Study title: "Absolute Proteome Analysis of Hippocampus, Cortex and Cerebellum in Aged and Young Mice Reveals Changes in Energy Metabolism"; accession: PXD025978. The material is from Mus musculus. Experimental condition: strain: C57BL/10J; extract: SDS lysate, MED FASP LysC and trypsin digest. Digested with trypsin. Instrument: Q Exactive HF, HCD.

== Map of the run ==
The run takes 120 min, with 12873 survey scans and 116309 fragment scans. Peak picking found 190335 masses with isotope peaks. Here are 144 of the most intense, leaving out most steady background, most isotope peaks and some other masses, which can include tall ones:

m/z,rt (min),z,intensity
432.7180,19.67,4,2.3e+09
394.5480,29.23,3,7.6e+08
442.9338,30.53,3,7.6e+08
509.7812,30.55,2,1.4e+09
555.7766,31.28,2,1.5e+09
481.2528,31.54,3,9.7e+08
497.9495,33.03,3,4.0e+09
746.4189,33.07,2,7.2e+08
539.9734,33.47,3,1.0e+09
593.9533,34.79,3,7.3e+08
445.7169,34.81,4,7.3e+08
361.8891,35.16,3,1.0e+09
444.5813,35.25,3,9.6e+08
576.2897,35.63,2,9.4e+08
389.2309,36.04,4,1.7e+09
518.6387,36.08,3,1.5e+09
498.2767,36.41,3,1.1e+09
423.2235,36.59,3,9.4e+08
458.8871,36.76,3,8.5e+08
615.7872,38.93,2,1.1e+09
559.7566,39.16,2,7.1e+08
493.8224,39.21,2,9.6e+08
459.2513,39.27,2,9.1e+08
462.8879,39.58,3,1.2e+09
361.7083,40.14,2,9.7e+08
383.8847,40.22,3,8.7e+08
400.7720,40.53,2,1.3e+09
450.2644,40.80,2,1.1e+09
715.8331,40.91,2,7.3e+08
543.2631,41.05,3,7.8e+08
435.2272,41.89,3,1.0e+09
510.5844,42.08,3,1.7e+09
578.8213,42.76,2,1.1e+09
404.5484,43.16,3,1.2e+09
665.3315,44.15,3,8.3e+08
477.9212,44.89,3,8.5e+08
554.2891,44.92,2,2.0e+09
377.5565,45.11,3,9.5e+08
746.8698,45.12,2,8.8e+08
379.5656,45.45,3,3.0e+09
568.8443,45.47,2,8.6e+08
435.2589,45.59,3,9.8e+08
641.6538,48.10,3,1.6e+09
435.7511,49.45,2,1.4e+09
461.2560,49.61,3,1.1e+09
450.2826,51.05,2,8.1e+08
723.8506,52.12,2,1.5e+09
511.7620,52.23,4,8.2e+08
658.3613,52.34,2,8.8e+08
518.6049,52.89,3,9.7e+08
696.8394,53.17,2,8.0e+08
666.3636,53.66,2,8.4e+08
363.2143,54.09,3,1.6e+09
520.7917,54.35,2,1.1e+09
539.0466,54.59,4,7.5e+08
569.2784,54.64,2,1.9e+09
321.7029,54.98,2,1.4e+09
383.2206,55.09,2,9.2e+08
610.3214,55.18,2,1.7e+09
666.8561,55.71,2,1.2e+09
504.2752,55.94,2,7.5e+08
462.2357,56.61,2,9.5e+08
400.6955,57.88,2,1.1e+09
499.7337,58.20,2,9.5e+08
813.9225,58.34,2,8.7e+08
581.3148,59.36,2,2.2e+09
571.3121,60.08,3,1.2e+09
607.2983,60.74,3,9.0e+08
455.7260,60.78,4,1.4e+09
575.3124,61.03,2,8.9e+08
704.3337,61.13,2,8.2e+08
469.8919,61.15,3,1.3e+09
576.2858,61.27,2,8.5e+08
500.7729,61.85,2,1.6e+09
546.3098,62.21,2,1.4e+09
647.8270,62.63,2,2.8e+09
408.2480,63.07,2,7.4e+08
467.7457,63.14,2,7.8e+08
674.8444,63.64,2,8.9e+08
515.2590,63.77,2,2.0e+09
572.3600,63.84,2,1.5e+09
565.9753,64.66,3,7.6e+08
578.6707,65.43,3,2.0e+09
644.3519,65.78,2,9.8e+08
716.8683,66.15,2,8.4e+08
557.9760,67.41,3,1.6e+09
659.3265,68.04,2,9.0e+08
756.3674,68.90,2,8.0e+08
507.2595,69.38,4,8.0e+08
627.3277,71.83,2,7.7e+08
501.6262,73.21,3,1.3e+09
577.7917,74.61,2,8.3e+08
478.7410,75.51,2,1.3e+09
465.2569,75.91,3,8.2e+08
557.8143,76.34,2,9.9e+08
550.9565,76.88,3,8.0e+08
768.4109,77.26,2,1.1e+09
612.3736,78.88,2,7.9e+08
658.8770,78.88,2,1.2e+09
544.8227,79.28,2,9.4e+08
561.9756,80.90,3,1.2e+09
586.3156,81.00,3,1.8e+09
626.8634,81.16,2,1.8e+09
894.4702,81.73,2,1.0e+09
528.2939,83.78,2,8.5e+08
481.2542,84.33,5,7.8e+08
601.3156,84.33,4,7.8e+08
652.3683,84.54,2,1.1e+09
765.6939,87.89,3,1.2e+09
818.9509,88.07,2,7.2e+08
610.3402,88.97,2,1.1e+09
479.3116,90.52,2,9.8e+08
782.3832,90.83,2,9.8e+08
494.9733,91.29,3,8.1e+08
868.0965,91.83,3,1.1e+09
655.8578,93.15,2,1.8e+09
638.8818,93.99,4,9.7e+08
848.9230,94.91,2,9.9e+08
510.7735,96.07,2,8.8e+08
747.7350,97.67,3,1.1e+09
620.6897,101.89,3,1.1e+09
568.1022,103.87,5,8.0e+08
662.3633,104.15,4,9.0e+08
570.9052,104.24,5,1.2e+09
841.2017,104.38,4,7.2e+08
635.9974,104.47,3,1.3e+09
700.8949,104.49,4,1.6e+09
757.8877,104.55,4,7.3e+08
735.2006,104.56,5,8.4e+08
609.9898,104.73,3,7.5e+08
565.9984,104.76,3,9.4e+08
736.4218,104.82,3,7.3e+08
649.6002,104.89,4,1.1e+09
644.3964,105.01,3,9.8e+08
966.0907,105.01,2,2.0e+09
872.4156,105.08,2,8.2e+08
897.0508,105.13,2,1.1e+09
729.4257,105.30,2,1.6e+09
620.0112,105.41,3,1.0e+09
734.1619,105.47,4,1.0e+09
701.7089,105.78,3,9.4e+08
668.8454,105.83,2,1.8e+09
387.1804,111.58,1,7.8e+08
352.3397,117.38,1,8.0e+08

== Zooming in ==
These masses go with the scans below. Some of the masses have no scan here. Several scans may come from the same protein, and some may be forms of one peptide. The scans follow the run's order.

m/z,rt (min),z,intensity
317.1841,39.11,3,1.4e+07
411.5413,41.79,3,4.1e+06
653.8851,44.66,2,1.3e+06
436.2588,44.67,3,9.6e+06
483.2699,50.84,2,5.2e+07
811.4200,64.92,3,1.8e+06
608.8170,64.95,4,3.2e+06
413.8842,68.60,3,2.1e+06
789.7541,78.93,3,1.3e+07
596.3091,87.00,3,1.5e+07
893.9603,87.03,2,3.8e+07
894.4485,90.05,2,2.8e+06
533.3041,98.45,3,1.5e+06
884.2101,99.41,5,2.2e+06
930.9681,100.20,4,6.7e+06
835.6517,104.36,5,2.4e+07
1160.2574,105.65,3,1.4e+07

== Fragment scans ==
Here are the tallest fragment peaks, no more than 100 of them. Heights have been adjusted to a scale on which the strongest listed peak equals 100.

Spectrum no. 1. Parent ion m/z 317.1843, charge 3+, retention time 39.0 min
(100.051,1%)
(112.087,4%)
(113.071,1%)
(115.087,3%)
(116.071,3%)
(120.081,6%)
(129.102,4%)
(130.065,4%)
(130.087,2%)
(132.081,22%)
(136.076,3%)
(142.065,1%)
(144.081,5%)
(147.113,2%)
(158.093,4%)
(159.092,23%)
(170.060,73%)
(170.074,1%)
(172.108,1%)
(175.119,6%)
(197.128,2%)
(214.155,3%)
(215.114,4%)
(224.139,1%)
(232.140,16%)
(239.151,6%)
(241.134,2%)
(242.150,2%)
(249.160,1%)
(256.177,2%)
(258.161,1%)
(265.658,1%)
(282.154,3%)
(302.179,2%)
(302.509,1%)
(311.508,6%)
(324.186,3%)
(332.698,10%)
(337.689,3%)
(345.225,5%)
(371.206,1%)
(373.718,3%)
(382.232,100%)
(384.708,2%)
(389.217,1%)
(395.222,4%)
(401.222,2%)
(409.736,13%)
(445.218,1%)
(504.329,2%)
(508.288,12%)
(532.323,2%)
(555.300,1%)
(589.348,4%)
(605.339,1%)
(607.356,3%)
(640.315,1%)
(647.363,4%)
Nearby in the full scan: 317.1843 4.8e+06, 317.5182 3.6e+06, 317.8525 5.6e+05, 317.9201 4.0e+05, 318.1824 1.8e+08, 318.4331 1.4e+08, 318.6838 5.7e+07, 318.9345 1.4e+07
Best match: WVRYIGR
Est. probability: 0.99
Protein: AP-2 complex subunit mu (Ap2m1, P84091)
Peak identities: 112.087 is imm. R-NH3 | 136.076 is imm. Y | 158.093 is y1-NH3 | 159.092 is imm. W | 175.119 is y1 | 215.114 is y2-NH3 | 232.140 is y2 | 256.177 is int(VR) | 258.161 is a2 | 311.508 is parent-NH3+++ | 324.186 is y5-NH3++ | 332.698 is y5++ | 345.225 is y3 | 373.718 is y6-NH3++ | 382.232 is y6++ | 508.288 is y4 | 532.323 is int(VRYI) | 647.363 is y5-NH3

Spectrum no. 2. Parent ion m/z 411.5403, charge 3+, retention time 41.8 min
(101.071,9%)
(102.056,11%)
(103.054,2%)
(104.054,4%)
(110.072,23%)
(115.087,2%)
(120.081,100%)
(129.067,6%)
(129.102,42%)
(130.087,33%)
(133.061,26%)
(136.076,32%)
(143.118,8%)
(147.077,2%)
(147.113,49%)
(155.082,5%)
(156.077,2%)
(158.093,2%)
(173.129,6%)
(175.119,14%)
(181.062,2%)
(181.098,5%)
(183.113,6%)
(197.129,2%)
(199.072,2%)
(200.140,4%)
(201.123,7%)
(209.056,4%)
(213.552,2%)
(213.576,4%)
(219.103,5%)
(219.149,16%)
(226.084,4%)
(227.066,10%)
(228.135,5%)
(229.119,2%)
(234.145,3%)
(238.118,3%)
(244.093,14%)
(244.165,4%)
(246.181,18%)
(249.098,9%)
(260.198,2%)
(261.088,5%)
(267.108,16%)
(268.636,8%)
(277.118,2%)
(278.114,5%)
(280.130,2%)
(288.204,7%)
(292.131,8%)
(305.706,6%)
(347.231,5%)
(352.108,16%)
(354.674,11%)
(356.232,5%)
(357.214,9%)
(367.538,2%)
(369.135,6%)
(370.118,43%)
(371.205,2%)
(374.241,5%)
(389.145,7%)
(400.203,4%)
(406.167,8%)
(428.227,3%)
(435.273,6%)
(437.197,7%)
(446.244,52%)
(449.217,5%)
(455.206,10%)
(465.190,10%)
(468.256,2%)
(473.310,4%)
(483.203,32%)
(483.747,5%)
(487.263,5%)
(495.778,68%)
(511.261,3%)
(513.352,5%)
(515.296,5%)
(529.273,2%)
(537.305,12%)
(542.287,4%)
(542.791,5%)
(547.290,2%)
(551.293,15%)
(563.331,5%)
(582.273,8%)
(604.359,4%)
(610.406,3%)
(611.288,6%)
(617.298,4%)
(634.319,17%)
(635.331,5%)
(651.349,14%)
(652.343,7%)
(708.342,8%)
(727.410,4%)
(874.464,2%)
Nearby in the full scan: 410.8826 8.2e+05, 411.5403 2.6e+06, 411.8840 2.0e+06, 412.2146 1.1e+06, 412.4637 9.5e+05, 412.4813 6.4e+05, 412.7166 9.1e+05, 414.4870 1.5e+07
Best match: EHCIVNYQVK
Est. probability: 0.99
Protein: Carboxymethylenebutenolidase homolog (Cmbl, Q8R1G2)
Peak identities: 101.071 is imm. Q | 102.056 is a1 | 110.072 is imm. H | 129.102 is y1-H2O | 130.087 is y1-NH3 | 136.076 is imm. Y | 147.113 is y1 | 246.181 is y2 | 249.098 is b2-H2O | 267.108 is b2 | 352.108 is b3-H2O | 356.232 is y3-H2O | 357.214 is y3-NH3 | 370.118 is b3 | 374.241 is y3 | 455.206 is a4 | 465.190 is b4-H2O | 483.203 is b4 | 537.305 is y4 | 582.273 is b5 | 634.319 is y5-NH3 | 651.349 is y5

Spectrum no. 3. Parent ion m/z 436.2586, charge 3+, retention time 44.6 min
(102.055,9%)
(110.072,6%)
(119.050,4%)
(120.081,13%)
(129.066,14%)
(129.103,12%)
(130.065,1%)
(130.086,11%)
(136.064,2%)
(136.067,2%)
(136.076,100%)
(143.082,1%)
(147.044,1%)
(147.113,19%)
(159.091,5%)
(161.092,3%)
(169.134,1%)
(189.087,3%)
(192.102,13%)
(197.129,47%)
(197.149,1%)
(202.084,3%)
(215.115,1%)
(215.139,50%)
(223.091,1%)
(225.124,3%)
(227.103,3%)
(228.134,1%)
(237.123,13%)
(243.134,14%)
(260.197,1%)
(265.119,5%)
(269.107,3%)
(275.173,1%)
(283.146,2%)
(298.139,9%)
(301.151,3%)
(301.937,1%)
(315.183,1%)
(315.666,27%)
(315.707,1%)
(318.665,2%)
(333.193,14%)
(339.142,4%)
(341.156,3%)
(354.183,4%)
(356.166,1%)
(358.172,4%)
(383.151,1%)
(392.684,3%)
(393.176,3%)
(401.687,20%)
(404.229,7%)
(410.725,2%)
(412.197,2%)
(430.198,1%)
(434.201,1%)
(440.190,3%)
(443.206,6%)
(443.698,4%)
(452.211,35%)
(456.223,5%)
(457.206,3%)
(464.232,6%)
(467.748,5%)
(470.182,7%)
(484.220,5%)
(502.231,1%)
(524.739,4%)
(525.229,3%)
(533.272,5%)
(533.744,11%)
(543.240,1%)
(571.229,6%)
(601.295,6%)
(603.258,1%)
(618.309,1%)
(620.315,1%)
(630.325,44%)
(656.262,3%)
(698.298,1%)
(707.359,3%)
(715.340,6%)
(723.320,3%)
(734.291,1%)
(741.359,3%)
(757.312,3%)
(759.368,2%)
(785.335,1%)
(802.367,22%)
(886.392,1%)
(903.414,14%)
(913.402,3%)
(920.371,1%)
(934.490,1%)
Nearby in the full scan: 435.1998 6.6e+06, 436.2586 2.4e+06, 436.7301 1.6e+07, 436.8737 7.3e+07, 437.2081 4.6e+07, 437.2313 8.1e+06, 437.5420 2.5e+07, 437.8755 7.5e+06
Best match: HRAAEAAINILK
Est. probability: 0.90
Protein: Interferon-inducible double-stranded RNA-dependent protein kinase activator A (Prkra, Q9WTX2)
Peak identities: 102.055 is imm. E | 110.072 is imm. H | 129.103 is y1-H2O | 130.086 is y1-NH3 | 147.113 is y1 | 260.197 is y2 | 283.146 is b5++ | 318.665 is b6++ | 354.183 is b7++ | 410.725 is b8++ | 467.748 is b9++ | 618.309 is b6-H2O | 707.359 is b7 | 934.490 is b9
Further peaks fit a co-eluting peptide: EIYTSNHMWK/3 at m/z 436.87, with 243.134 is b2 | 333.193 is y2 | 464.232 is y3 | 601.295 is y4 | 715.340 is y5 | 802.367 is y6 | 903.414 is y7

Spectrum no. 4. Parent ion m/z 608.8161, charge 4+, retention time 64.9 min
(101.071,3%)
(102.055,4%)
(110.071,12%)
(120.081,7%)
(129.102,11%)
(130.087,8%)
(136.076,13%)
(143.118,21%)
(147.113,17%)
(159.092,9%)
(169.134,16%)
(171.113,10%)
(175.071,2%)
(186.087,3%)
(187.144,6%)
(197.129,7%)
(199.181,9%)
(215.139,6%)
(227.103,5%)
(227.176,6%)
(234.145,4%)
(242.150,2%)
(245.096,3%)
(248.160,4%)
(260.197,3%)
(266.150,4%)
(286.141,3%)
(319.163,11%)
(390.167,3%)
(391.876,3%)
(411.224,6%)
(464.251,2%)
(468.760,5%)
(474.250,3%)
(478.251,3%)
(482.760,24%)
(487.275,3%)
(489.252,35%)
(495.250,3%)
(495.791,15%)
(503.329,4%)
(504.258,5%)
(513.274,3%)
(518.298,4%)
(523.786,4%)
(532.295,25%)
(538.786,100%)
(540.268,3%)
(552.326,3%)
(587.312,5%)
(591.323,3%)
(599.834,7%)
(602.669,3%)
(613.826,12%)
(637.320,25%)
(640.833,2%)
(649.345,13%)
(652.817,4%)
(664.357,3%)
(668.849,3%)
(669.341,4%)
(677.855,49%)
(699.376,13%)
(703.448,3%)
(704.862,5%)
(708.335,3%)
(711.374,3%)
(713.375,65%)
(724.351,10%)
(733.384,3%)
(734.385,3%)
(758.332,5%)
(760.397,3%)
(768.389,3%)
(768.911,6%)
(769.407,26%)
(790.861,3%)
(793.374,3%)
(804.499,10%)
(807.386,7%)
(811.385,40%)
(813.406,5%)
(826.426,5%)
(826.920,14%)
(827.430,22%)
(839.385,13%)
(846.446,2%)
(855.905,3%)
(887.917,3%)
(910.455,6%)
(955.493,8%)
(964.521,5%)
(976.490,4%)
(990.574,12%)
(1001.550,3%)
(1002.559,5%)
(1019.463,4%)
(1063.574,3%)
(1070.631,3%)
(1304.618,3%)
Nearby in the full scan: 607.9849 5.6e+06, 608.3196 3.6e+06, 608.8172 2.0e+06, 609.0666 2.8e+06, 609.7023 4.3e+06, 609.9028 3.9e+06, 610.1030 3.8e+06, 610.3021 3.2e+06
Best match: QTARLWAHVYAGAPVSSPEYTK
Est. probability: 0.99
Protein: Ubiquitin-conjugating enzyme E2 K (Ube2k, P61087)
Peak identities: 101.071 is a1 | 102.055 is imm. E | 110.071 is imm. H | 129.102 is y1-H2O | 130.087 is y1-NH3 | 136.076 is imm. Y | 147.113 is y1 | 159.092 is imm. W | 169.134 is int(PV-CO) | 175.071 is int(SS) | 197.129 is int(PV) | 227.103 is int(PE) | 248.160 is y2 | 319.163 is y5++ | 390.167 is int(PEY) | 411.224 is y3 | 474.250 is b8-NH3++ | 482.760 is b8++ | 495.250 is y9-H2O++ | 504.258 is y9++ | 523.786 is b9-NH3++ | 532.295 is b9++ | 540.268 is y4 | 552.326 is b5-H2O | 613.826 is b10++ | 637.320 is y5 | 640.833 is b11-NH3++ | 649.345 is b11++ | 668.849 is b12-H2O++ | 669.341 is b12-NH3++ | 677.855 is b12++ | 704.862 is b13-NH3++ | 711.374 is y19+++ | 713.375 is b13++ | 724.351 is y6 | 793.374 is y7-H2O | 811.385 is y7 | 846.446 is b16-NH3++ | 910.455 is y8 | 964.521 is b8 | 1063.574 is b9

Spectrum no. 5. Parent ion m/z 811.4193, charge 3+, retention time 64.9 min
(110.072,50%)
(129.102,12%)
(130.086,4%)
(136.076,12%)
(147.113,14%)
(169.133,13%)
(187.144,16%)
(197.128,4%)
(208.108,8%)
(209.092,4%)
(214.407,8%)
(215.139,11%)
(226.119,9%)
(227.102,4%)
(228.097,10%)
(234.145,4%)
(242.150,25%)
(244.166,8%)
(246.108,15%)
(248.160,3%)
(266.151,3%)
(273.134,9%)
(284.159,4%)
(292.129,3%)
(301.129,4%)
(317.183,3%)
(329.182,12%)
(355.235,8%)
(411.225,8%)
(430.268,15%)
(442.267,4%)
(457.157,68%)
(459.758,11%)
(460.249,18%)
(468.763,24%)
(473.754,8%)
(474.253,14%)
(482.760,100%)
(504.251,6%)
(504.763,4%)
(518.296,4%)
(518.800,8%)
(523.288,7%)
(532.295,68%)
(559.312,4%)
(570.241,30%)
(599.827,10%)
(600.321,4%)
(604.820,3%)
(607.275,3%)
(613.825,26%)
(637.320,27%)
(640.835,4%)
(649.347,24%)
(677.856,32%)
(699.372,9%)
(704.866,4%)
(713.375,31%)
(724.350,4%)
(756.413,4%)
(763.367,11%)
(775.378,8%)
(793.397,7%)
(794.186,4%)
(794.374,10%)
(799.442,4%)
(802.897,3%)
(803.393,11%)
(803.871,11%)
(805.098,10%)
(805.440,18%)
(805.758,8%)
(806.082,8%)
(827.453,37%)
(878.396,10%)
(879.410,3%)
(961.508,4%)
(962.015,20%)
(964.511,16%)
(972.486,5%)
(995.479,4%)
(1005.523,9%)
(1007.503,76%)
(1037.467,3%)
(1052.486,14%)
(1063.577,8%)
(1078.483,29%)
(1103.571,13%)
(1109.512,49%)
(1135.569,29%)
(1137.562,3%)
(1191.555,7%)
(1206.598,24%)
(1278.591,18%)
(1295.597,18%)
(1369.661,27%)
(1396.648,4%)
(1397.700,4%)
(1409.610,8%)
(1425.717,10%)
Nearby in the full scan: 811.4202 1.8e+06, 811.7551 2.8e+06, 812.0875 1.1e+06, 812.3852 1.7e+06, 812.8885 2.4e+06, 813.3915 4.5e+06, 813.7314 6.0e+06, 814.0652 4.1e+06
The same neutral mass as scan 4, at another charge and at about the same time. Shared peaks include scan 4's b12++, b13++, y1, y2, y3, y5, y6 and y9++.
Best match: QTARLWAHVYAGAPVSSPEYTK
Est. probability: 0.99
Protein: Ubiquitin-conjugating enzyme E2 K (Ube2k, P61087)
Peak identities: 110.072 is imm. H | 129.102 is y1-H2O | 130.086 is y1-NH3 | 136.076 is imm. Y | 147.113 is y1 | 169.133 is int(PV-CO) | 197.128 is int(PV) | 209.092 is int(PE-H2O) | 226.119 is int(GAP) | 227.102 is int(PE) | 248.160 is y2 | 266.151 is int(PVS-H2O) | 284.159 is int(PVS) | 292.129 is int(YAG) | 411.225 is y3 | 473.754 is b8-H2O++ | 474.253 is b8-NH3++ | 482.760 is b8++ | 504.251 is y9++ | 523.288 is b9-H2O++ | 532.295 is b9++ | 604.820 is b10-H2O++ | 613.825 is b10++ | 637.320 is y5 | 640.835 is b11-NH3++ | 649.347 is b11++ | 677.856 is b12++ | 704.866 is b13-NH3++ | 713.375 is b13++ | 724.350 is y6 | 756.413 is b6 | 803.393 is y15++ | 827.453 is b7 | 964.511 is b8 | 1007.503 is y9 | 1063.577 is b9 | 1135.569 is y11 | 1206.598 is y12 | 1369.661 is y13

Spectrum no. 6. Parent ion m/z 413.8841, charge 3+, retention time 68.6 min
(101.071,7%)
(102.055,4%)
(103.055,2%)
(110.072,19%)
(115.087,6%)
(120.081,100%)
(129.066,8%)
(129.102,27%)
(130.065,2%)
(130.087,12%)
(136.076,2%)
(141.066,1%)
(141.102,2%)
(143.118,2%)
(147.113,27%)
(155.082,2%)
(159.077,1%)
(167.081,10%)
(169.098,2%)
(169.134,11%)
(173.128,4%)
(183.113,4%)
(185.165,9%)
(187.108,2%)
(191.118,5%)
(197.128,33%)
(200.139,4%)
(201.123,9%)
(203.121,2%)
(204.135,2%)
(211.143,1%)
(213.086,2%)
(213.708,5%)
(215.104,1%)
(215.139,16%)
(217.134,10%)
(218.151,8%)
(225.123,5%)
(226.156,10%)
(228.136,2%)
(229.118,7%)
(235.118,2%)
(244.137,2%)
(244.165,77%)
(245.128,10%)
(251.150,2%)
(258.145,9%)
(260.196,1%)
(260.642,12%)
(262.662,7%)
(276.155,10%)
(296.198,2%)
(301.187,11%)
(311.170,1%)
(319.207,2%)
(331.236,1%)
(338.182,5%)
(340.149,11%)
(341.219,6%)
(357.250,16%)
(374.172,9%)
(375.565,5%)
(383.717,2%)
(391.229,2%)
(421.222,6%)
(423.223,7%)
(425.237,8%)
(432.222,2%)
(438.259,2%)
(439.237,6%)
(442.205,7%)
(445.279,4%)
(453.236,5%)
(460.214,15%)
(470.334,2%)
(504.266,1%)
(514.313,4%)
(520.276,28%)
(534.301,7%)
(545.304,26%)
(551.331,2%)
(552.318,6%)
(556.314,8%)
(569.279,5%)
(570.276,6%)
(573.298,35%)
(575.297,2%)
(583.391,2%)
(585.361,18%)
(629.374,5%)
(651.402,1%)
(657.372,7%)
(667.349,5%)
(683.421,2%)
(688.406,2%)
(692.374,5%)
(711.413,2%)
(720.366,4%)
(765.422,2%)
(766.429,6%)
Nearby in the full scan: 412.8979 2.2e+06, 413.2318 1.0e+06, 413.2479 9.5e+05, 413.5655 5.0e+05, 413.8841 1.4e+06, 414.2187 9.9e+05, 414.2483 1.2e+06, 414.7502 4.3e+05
Best match: RDTSLFPFEK
Est. probability: 0.99
Protein: Large ribosomal subunit protein mL40 (Mrpl40, Q9Z2Q5)
Peak identities: 102.055 is imm. E | 120.081 is imm. F | 129.102 is y1-H2O | 130.087 is y1-NH3 | 147.113 is y1 | 258.145 is y2-H2O | 260.642 is y4++ | 276.155 is y2 | 374.172 is int(PFE) | 423.223 is y3 | 432.222 is a4 | 442.205 is b4-H2O | 460.214 is b4 | 520.276 is y4 | 545.304 is a5 | 573.298 is b5 | 667.349 is y5 | 692.374 is a6 | 720.366 is b6

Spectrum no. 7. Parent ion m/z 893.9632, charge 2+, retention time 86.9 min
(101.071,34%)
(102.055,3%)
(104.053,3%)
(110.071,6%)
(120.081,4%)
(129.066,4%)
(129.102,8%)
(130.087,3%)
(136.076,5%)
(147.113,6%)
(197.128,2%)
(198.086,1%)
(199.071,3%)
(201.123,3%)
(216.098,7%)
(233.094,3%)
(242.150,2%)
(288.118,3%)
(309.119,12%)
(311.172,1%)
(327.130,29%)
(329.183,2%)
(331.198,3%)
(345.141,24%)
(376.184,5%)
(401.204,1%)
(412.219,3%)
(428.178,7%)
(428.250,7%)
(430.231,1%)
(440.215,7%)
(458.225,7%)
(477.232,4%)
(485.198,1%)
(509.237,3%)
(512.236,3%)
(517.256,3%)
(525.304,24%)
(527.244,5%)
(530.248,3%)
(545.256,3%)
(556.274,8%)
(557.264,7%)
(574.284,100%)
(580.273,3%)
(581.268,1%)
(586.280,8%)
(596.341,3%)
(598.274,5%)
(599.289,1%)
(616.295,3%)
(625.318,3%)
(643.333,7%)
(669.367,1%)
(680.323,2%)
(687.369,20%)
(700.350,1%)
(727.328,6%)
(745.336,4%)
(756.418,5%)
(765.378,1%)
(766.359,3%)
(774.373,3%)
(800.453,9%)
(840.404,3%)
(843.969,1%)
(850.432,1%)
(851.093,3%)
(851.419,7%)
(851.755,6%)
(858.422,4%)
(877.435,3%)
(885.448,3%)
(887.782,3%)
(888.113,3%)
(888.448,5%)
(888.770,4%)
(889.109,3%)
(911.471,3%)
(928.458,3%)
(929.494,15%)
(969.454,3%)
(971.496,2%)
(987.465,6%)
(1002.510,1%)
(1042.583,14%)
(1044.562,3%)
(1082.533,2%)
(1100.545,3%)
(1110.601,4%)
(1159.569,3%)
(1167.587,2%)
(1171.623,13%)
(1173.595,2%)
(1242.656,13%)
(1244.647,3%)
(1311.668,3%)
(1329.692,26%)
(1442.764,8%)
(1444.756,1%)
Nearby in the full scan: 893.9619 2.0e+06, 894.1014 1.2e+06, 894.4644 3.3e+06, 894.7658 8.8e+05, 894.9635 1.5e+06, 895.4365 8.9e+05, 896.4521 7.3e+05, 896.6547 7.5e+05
Best match: ESQISAEIELLPTNDK
Est. probability: 0.99
Protein: AP-2 complex subunit mu (Ap2m1, P84091)
Peak identities: 101.071 is imm. Q | 102.055 is a1 | 129.102 is y1-H2O | 130.087 is y1-NH3 | 147.113 is y1 | 198.086 is int(SQ-H2O) | 199.071 is b2-H2O | 201.123 is int(IS) | 216.098 is int(SQ) | 242.150 is int(QI) | 288.118 is int(SAE) | 311.172 is int(SQI-H2O) | 327.130 is b3-H2O | 329.183 is int(SQI) | 345.141 is b3 | 376.184 is y3 | 401.204 is int(ISAE) | 428.178 is int(PTND) | 430.231 is a4 | 440.215 is b4-H2O | 458.225 is b4 | 477.232 is y4 | 527.244 is b5-H2O | 545.256 is b5 | 556.274 is y5-H2O | 574.284 is y5 | 616.295 is b6 | 687.369 is y6 | 727.328 is b7-H2O | 745.336 is b7 | 800.453 is y7 | 840.404 is b8-H2O | 858.422 is b8 | 885.448 is parent-NH3++ | 929.494 is y8 | 969.454 is b9-H2O | 987.465 is b9 | 1042.583 is y9 | 1082.533 is b10-H2O | 1100.545 is b10 | 1171.623 is y10 | 1242.656 is y11 | 1329.692 is y12 | 1442.764 is y13

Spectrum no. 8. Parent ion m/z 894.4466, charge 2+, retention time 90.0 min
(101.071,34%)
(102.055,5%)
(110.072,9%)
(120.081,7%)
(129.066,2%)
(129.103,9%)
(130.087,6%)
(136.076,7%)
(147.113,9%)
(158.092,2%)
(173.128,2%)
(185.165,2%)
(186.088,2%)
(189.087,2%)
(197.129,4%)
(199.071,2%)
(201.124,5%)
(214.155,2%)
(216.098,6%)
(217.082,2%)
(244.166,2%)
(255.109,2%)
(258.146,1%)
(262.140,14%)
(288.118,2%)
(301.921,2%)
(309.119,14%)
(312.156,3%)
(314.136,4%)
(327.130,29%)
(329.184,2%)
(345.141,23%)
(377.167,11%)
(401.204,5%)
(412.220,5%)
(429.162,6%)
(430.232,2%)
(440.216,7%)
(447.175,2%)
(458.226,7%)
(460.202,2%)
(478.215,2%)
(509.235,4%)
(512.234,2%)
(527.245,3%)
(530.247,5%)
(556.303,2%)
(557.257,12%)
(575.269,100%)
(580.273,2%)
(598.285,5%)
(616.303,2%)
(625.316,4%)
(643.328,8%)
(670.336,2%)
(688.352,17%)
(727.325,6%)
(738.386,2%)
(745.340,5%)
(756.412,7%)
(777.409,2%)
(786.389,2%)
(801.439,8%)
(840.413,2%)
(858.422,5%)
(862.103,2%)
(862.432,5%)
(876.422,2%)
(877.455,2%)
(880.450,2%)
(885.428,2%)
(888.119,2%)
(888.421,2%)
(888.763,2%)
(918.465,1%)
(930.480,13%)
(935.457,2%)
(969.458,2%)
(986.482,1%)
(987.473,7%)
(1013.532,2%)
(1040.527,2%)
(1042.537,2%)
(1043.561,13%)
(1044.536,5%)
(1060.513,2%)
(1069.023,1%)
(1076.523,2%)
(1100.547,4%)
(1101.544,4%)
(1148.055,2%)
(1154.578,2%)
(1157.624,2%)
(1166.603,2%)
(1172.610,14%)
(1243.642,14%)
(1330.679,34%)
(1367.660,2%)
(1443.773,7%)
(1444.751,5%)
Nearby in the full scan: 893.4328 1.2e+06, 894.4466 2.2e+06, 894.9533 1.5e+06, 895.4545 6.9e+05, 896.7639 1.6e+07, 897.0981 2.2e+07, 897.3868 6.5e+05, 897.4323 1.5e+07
Compared with scan 7, the neutral mass is about 0.97 Da heavier. The peaks in common include that scan's b3, b4, b6, b7, b8, b9, b10 and y1. Shifted by that mass: that scan's y6 to 688.352, y8 to 930.480, y9 to 1043.561, y10 to 1172.610, y11 to 1243.642.
Best match: ESQISAEIELLPTN[+0.9840]DK
Est. probability: 0.99
Protein: AP-2 complex subunit mu (Ap2m1, P84091)
Peak identities: 101.071 is imm. Q | 102.055 is a1 | 129.103 is y1-H2O | 130.087 is y1-NH3 | 147.113 is y1 | 173.128 is int(IS-CO) | 189.087 is a2 | 199.071 is b2-H2O | 201.124 is int(IS) | 216.098 is int(SQ) | 217.082 is b2 | 262.140 is y2 | 288.118 is int(SAE) | 314.136 is int(PTN[+0.9840]) | 327.130 is b3-H2O | 329.184 is int(SQI) | 345.141 is b3 | 377.167 is y3 | 401.204 is int(ISAE) | 429.162 is int(PTN[+0.9840]D) | 430.232 is a4 | 440.216 is b4-H2O | 458.226 is b4 | 460.202 is y4-H2O | 478.215 is y4 | 527.245 is b5-H2O | 557.257 is y5-H2O | 575.269 is y5 | 598.285 is b6-H2O | 616.303 is b6 | 670.336 is y6-H2O | 688.352 is y6 | 727.325 is b7-H2O | 745.340 is b7 | 777.409 is y14-H2O++ | 801.439 is y7 | 840.413 is b8-H2O | 858.422 is b8 | 930.480 is y8 | 969.458 is b9-H2O | 987.473 is b9 | 1043.561 is y9 | 1100.547 is b10 | 1101.544 is b10 13C | 1172.610 is y10 | 1243.642 is y11 | 1330.679 is y12 | 1443.773 is y13

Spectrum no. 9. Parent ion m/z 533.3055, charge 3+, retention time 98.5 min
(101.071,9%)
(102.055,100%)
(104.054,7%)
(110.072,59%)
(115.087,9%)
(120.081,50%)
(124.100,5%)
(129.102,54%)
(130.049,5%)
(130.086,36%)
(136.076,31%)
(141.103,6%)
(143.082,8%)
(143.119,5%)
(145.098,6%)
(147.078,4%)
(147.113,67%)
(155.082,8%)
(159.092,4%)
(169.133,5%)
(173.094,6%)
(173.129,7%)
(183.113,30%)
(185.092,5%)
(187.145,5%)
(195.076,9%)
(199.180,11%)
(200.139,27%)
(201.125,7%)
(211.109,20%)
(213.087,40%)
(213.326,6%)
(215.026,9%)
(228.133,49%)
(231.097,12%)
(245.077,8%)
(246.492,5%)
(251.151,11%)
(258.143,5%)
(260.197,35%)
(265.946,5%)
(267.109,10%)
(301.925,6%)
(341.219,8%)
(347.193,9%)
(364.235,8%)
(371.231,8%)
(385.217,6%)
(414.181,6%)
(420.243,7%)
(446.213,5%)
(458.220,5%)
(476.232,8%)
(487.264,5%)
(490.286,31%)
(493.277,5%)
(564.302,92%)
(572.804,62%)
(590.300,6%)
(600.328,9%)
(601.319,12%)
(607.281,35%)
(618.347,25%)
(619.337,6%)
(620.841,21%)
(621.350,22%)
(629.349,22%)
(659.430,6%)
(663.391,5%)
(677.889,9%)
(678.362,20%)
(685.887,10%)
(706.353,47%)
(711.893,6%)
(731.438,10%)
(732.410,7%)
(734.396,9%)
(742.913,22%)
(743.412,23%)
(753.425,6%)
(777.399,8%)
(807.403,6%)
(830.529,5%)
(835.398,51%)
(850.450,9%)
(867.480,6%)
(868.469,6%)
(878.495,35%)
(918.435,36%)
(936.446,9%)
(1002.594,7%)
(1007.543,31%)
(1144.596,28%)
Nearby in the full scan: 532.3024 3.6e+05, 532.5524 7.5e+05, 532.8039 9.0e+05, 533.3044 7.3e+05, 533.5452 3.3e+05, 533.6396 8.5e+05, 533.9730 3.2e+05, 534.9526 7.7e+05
Best match: LNLLHEFLQTEIK
Est. probability: 0.99
Protein: DNA (cytosine-5)-methyltransferase 1 (Dnmt1, P13864)
Peak identities: 101.071 is imm. Q | 102.055 is imm. E | 110.072 is imm. H | 120.081 is imm. F | 129.102 is y1-H2O | 130.086 is y1-NH3 | 147.113 is y1 | 200.139 is a2 | 211.109 is b2-NH3 | 213.087 is int(TE-H2O) | 228.133 is b2 | 231.097 is int(TE) | 251.151 is int(LH) | 260.197 is y2 | 267.109 is int(HE) | 341.219 is b3 | 364.235 is int(LLH) | 371.231 is y3-H2O | 414.181 is int(HEF) | 490.286 is y4 | 493.277 is int(LLHE) | 572.804 is y9++ | 600.328 is y5-H2O | 601.319 is y5-NH3 | 618.347 is y5 | 620.841 is y10-NH3++ | 629.349 is y10++ | 685.887 is y11++ | 731.438 is y6 | 734.396 is y12-NH3++ | 742.913 is y12++ | 743.412 is y12++ 13C | 850.450 is b7-NH3 | 867.480 is b7 | 878.495 is y7 | 1007.543 is y8 | 1144.596 is y9

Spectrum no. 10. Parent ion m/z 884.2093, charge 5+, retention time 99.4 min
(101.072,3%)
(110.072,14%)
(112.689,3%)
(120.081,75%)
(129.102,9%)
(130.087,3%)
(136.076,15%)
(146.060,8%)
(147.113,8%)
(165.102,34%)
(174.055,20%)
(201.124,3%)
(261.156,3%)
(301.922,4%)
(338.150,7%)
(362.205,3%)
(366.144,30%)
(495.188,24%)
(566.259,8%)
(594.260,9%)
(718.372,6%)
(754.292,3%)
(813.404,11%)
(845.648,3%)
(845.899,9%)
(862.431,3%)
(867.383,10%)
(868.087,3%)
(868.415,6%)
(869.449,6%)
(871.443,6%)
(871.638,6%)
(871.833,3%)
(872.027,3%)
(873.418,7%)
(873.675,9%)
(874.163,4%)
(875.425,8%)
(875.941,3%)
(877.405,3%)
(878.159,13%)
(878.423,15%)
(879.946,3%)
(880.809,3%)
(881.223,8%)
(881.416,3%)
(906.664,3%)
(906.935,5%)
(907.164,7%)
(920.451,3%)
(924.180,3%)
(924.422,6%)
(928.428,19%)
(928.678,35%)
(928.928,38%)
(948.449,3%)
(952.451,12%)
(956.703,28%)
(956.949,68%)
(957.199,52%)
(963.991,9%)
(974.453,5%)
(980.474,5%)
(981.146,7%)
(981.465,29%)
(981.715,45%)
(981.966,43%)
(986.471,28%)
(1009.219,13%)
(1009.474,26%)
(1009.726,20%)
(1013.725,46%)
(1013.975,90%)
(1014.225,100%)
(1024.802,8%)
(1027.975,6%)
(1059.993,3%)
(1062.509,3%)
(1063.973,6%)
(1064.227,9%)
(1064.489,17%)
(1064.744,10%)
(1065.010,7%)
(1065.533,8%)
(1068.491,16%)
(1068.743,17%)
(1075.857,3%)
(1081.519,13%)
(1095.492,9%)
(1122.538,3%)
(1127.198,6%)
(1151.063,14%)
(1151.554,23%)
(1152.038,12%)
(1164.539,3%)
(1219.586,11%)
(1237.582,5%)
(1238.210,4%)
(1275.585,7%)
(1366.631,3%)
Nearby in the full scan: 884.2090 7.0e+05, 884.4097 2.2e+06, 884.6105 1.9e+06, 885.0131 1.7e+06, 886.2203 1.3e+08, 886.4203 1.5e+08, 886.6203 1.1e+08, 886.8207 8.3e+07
Best match: FW[+31.9898]EVISDEHGIDPTGTYHGDSDLQLDRISVYYNEATGGK
Est. probability: 0.40
Protein: Tubulin beta-5 chain (Tubb5, P99024), if the peptide is right
Peak identities: 101.072 is imm. Q | 110.072 is imm. H | 120.081 is imm. F | 129.102 is y1-H2O | 130.087 is y1-NH3 | 136.076 is imm. Y | 147.113 is y1 | 261.156 is y3 | 338.150 is a2 | 362.205 is y4 | 366.144 is b2 | 495.188 is b3 | 566.259 is a4 | 594.260 is b4 | 813.404 is y22+++ | 880.809 is parent-NH3^5 | 920.451 is y25+++ | 963.991 is y17++ | 986.471 is y27+++ | 1024.802 is y28+++ | 1062.509 is y29+++ | 1065.010 is y19++ | 1081.519 is y30+++ | 1122.538 is y20++ | 1127.198 is y31+++ | 1151.063 is y21++ | 1219.586 is y22++ | 1237.582 is y34+++

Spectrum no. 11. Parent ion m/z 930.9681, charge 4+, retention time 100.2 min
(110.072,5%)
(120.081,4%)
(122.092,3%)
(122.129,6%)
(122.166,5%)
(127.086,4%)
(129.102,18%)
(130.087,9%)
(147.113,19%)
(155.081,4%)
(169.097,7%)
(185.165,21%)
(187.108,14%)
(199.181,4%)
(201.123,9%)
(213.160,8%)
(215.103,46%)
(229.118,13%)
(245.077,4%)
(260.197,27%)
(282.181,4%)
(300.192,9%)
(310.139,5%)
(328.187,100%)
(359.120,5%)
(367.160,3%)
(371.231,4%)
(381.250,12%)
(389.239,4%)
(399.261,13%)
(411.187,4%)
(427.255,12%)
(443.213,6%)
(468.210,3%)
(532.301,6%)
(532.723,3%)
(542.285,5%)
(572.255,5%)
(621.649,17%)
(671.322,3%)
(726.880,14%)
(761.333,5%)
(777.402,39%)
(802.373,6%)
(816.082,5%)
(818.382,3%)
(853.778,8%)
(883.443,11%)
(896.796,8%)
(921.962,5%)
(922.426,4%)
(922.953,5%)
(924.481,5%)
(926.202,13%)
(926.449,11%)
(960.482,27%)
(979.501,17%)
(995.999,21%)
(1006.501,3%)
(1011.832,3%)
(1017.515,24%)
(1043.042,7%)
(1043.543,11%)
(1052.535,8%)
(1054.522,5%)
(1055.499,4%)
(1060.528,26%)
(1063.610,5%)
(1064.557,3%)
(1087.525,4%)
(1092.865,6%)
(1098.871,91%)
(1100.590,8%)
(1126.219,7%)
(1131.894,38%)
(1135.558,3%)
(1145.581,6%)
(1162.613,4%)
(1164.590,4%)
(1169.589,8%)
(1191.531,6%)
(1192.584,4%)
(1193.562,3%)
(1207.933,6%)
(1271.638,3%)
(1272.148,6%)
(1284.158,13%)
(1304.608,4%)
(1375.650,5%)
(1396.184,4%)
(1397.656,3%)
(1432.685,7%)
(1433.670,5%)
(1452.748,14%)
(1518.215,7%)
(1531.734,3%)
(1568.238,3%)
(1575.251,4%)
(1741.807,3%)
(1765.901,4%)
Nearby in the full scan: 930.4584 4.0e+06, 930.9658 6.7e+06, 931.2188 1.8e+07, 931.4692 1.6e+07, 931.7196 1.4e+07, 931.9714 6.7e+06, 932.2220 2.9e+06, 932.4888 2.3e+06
Best match: VDLVDENFTELRGEIAGPPDTPYEGGRYQLEIK
Est. probability: 0.99
Protein: Ubiquitin-conjugating enzyme E2 K (Ube2k, P61087)
Peak identities: 120.081 is imm. F | 127.086 is int(GP-CO) | 129.102 is y1-H2O | 130.087 is y1-NH3 | 147.113 is y1 | 155.081 is int(GP) | 185.165 is int(LV-CO) | 187.108 is a2 | 201.123 is int(DL-CO) | 213.160 is int(LV) | 215.103 is b2 | 229.118 is int(DL) | 245.077 is int(DE) | 260.197 is y2 | 300.192 is a3 | 310.139 is int(PPD) | 328.187 is b3 | 359.120 is int(DEN) | 367.160 is int(GPPD) | 371.231 is y3-H2O | 389.239 is y3 | 399.261 is a4 | 411.187 is int(PPDT) | 427.255 is b4 | 443.213 is int(DLVD) | 532.301 is y9++ | 542.285 is b5 | 621.649 is y16+++ | 671.322 is b6 | 726.880 is y12++ | 777.402 is y13++ | 816.082 is y22+++ | 853.778 is y23+++ | 883.443 is y15++ | 896.796 is y24+++ | 922.953 is y16-H2O++ | 960.482 is y17++ | 979.501 is y26+++ | 995.999 is y18++ | 1017.515 is y27+++ | 1043.543 is y19-H2O++ | 1052.535 is y19++ | 1060.528 is y28+++ | 1098.871 is y29+++ | 1131.894 is y30+++ | 1145.581 is y21++ | 1169.589 is y31+++ | 1207.933 is y32+++ | 1271.638 is y23-NH3++ | 1272.148 is y23-NH3++ 13C | 1452.748 is y12

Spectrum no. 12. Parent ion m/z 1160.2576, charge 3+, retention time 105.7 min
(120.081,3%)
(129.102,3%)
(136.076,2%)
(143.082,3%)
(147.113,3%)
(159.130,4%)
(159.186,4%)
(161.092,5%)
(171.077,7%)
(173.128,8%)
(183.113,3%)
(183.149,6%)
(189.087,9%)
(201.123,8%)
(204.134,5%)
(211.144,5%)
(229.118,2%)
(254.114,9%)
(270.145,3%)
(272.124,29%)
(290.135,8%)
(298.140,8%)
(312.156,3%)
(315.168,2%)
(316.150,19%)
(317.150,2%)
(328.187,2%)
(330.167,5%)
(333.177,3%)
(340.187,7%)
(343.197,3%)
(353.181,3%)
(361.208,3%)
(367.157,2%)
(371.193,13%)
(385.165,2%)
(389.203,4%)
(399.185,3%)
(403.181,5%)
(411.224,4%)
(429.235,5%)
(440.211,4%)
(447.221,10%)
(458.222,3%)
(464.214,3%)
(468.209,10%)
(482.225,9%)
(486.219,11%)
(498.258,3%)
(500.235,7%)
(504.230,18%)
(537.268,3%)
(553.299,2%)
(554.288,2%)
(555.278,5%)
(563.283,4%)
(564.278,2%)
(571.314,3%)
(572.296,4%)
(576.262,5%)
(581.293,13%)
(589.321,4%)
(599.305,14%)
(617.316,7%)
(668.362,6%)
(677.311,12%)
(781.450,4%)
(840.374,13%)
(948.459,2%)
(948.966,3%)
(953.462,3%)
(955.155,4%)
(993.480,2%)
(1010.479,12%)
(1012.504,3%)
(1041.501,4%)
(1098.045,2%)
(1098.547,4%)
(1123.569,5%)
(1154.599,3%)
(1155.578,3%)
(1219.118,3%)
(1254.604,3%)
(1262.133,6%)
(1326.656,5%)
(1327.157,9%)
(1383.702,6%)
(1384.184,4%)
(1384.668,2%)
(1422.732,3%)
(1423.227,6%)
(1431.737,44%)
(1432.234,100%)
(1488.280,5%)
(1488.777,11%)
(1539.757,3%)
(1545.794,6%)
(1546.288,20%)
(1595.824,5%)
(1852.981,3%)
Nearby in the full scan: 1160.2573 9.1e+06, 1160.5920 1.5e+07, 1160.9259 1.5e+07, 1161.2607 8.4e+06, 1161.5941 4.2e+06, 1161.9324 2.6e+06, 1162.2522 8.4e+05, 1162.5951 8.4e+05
Best match: TSTVDLPIESQLLWQLDREMLGLYTENEGK
Est. probability: 0.99
Protein: Heat shock 70 kDa protein 4 (Hspa4, Q571M2)
Peak identities: 129.102 is y1-H2O | 136.076 is imm. Y | 147.113 is y1 | 161.092 is a2 | 171.077 is b2-H2O | 173.128 is int(TV-CO) | 183.113 is int(TV-H2O) | 183.149 is int(LP-CO) | 189.087 is b2 | 201.123 is int(TV) | 204.134 is y2 | 211.144 is int(LP) | 229.118 is int(DL) | 272.124 is b3-H2O | 290.135 is b3 | 312.156 is int(IES-H2O) | 315.168 is y3-H2O | 316.150 is y3-NH3 | 328.187 is int(VDL) | 330.167 is int(IES) | 333.177 is y3 | 340.187 is int(PIE) | 361.208 is a4 | 371.193 is b4-H2O | 389.203 is b4 | 403.181 is int(STVD) | 429.235 is int(TVDL) | 447.221 is y4 | 458.222 is int(IESQ) | 486.219 is b5-H2O | 504.230 is b5 | 555.278 is int(PIESQ) | 576.262 is y5 | 589.321 is a6 | 599.305 is b6-H2O | 617.316 is b6 | 668.362 is int(PIESQL) | 677.311 is y6 | 840.374 is y7 | 948.459 is y16++ | 948.966 is y16++ 13C | 953.462 is y8 | 1010.479 is y9 | 1041.501 is y17++ | 1098.045 is y18++ | 1098.547 is y18++ 13C | 1123.569 is y10 | 1154.599 is y19++ | 1254.604 is y11 | 1262.133 is y21++ | 1326.656 is y22++ | 1327.157 is y22++ 13C | 1422.732 is y24-H2O++ | 1423.227 is y24-H2O++ 13C | 1431.737 is y24++ | 1432.234 is y24++ 13C | 1488.280 is y25++ | 1488.777 is y25++ 13C | 1539.757 is y13 | 1545.794 is y26++ | 1546.288 is y26++ 13C

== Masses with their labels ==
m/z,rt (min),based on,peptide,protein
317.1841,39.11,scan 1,WVRYIGR,Ap2m1
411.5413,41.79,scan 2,EHCIVNYQVK,Cmbl
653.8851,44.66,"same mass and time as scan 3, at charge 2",HRAAEAAINILK,Prkra
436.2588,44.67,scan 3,HRAAEAAINILK,Prkra
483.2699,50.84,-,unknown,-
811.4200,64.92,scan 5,QTARLWAHVYAGAPVSSPEYTK,Ube2k
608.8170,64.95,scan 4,QTARLWAHVYAGAPVSSPEYTK,Ube2k
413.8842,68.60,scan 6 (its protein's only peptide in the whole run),RDTSLFPFEK,Mrpl40 (rests on one peptide)
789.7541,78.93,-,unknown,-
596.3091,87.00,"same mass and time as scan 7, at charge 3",ESQISAEIELLPTNDK,Ap2m1
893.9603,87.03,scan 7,ESQISAEIELLPTNDK,Ap2m1
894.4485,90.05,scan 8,ESQISAEIELLPTN[+0.9840]DK,Ap2m1
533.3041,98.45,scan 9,LNLLHEFLQTEIK,Dnmt1
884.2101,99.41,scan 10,FW[+31.9898]EVISDEHGIDPTGTYHGDSDLQLDRISVYYNEATGGK (only a guess),"Tubb5, if the peptide is right"
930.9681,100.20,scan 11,VDLVDENFTELRGEIAGPPDTPYEGGRYQLEIK,Ube2k
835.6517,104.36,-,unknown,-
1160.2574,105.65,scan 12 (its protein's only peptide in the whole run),TSTVDLPIESQLLWQLDREMLGLYTENEGK,Hspa4 (rests on one peptide)

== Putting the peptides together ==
- Scans 1, 7 and 8: 2 peptides of AP-2 complex subunit mu (Ap2m1, P84091). These scans cover residues 363-378 and 421-427 of its 435 residues.
- Scans 4, 5 and 11: 2 peptides of Ubiquitin-conjugating enzyme E2 K (Ube2k, P61087). These scans cover residues 29-61 and 143-164 of its 200 residues.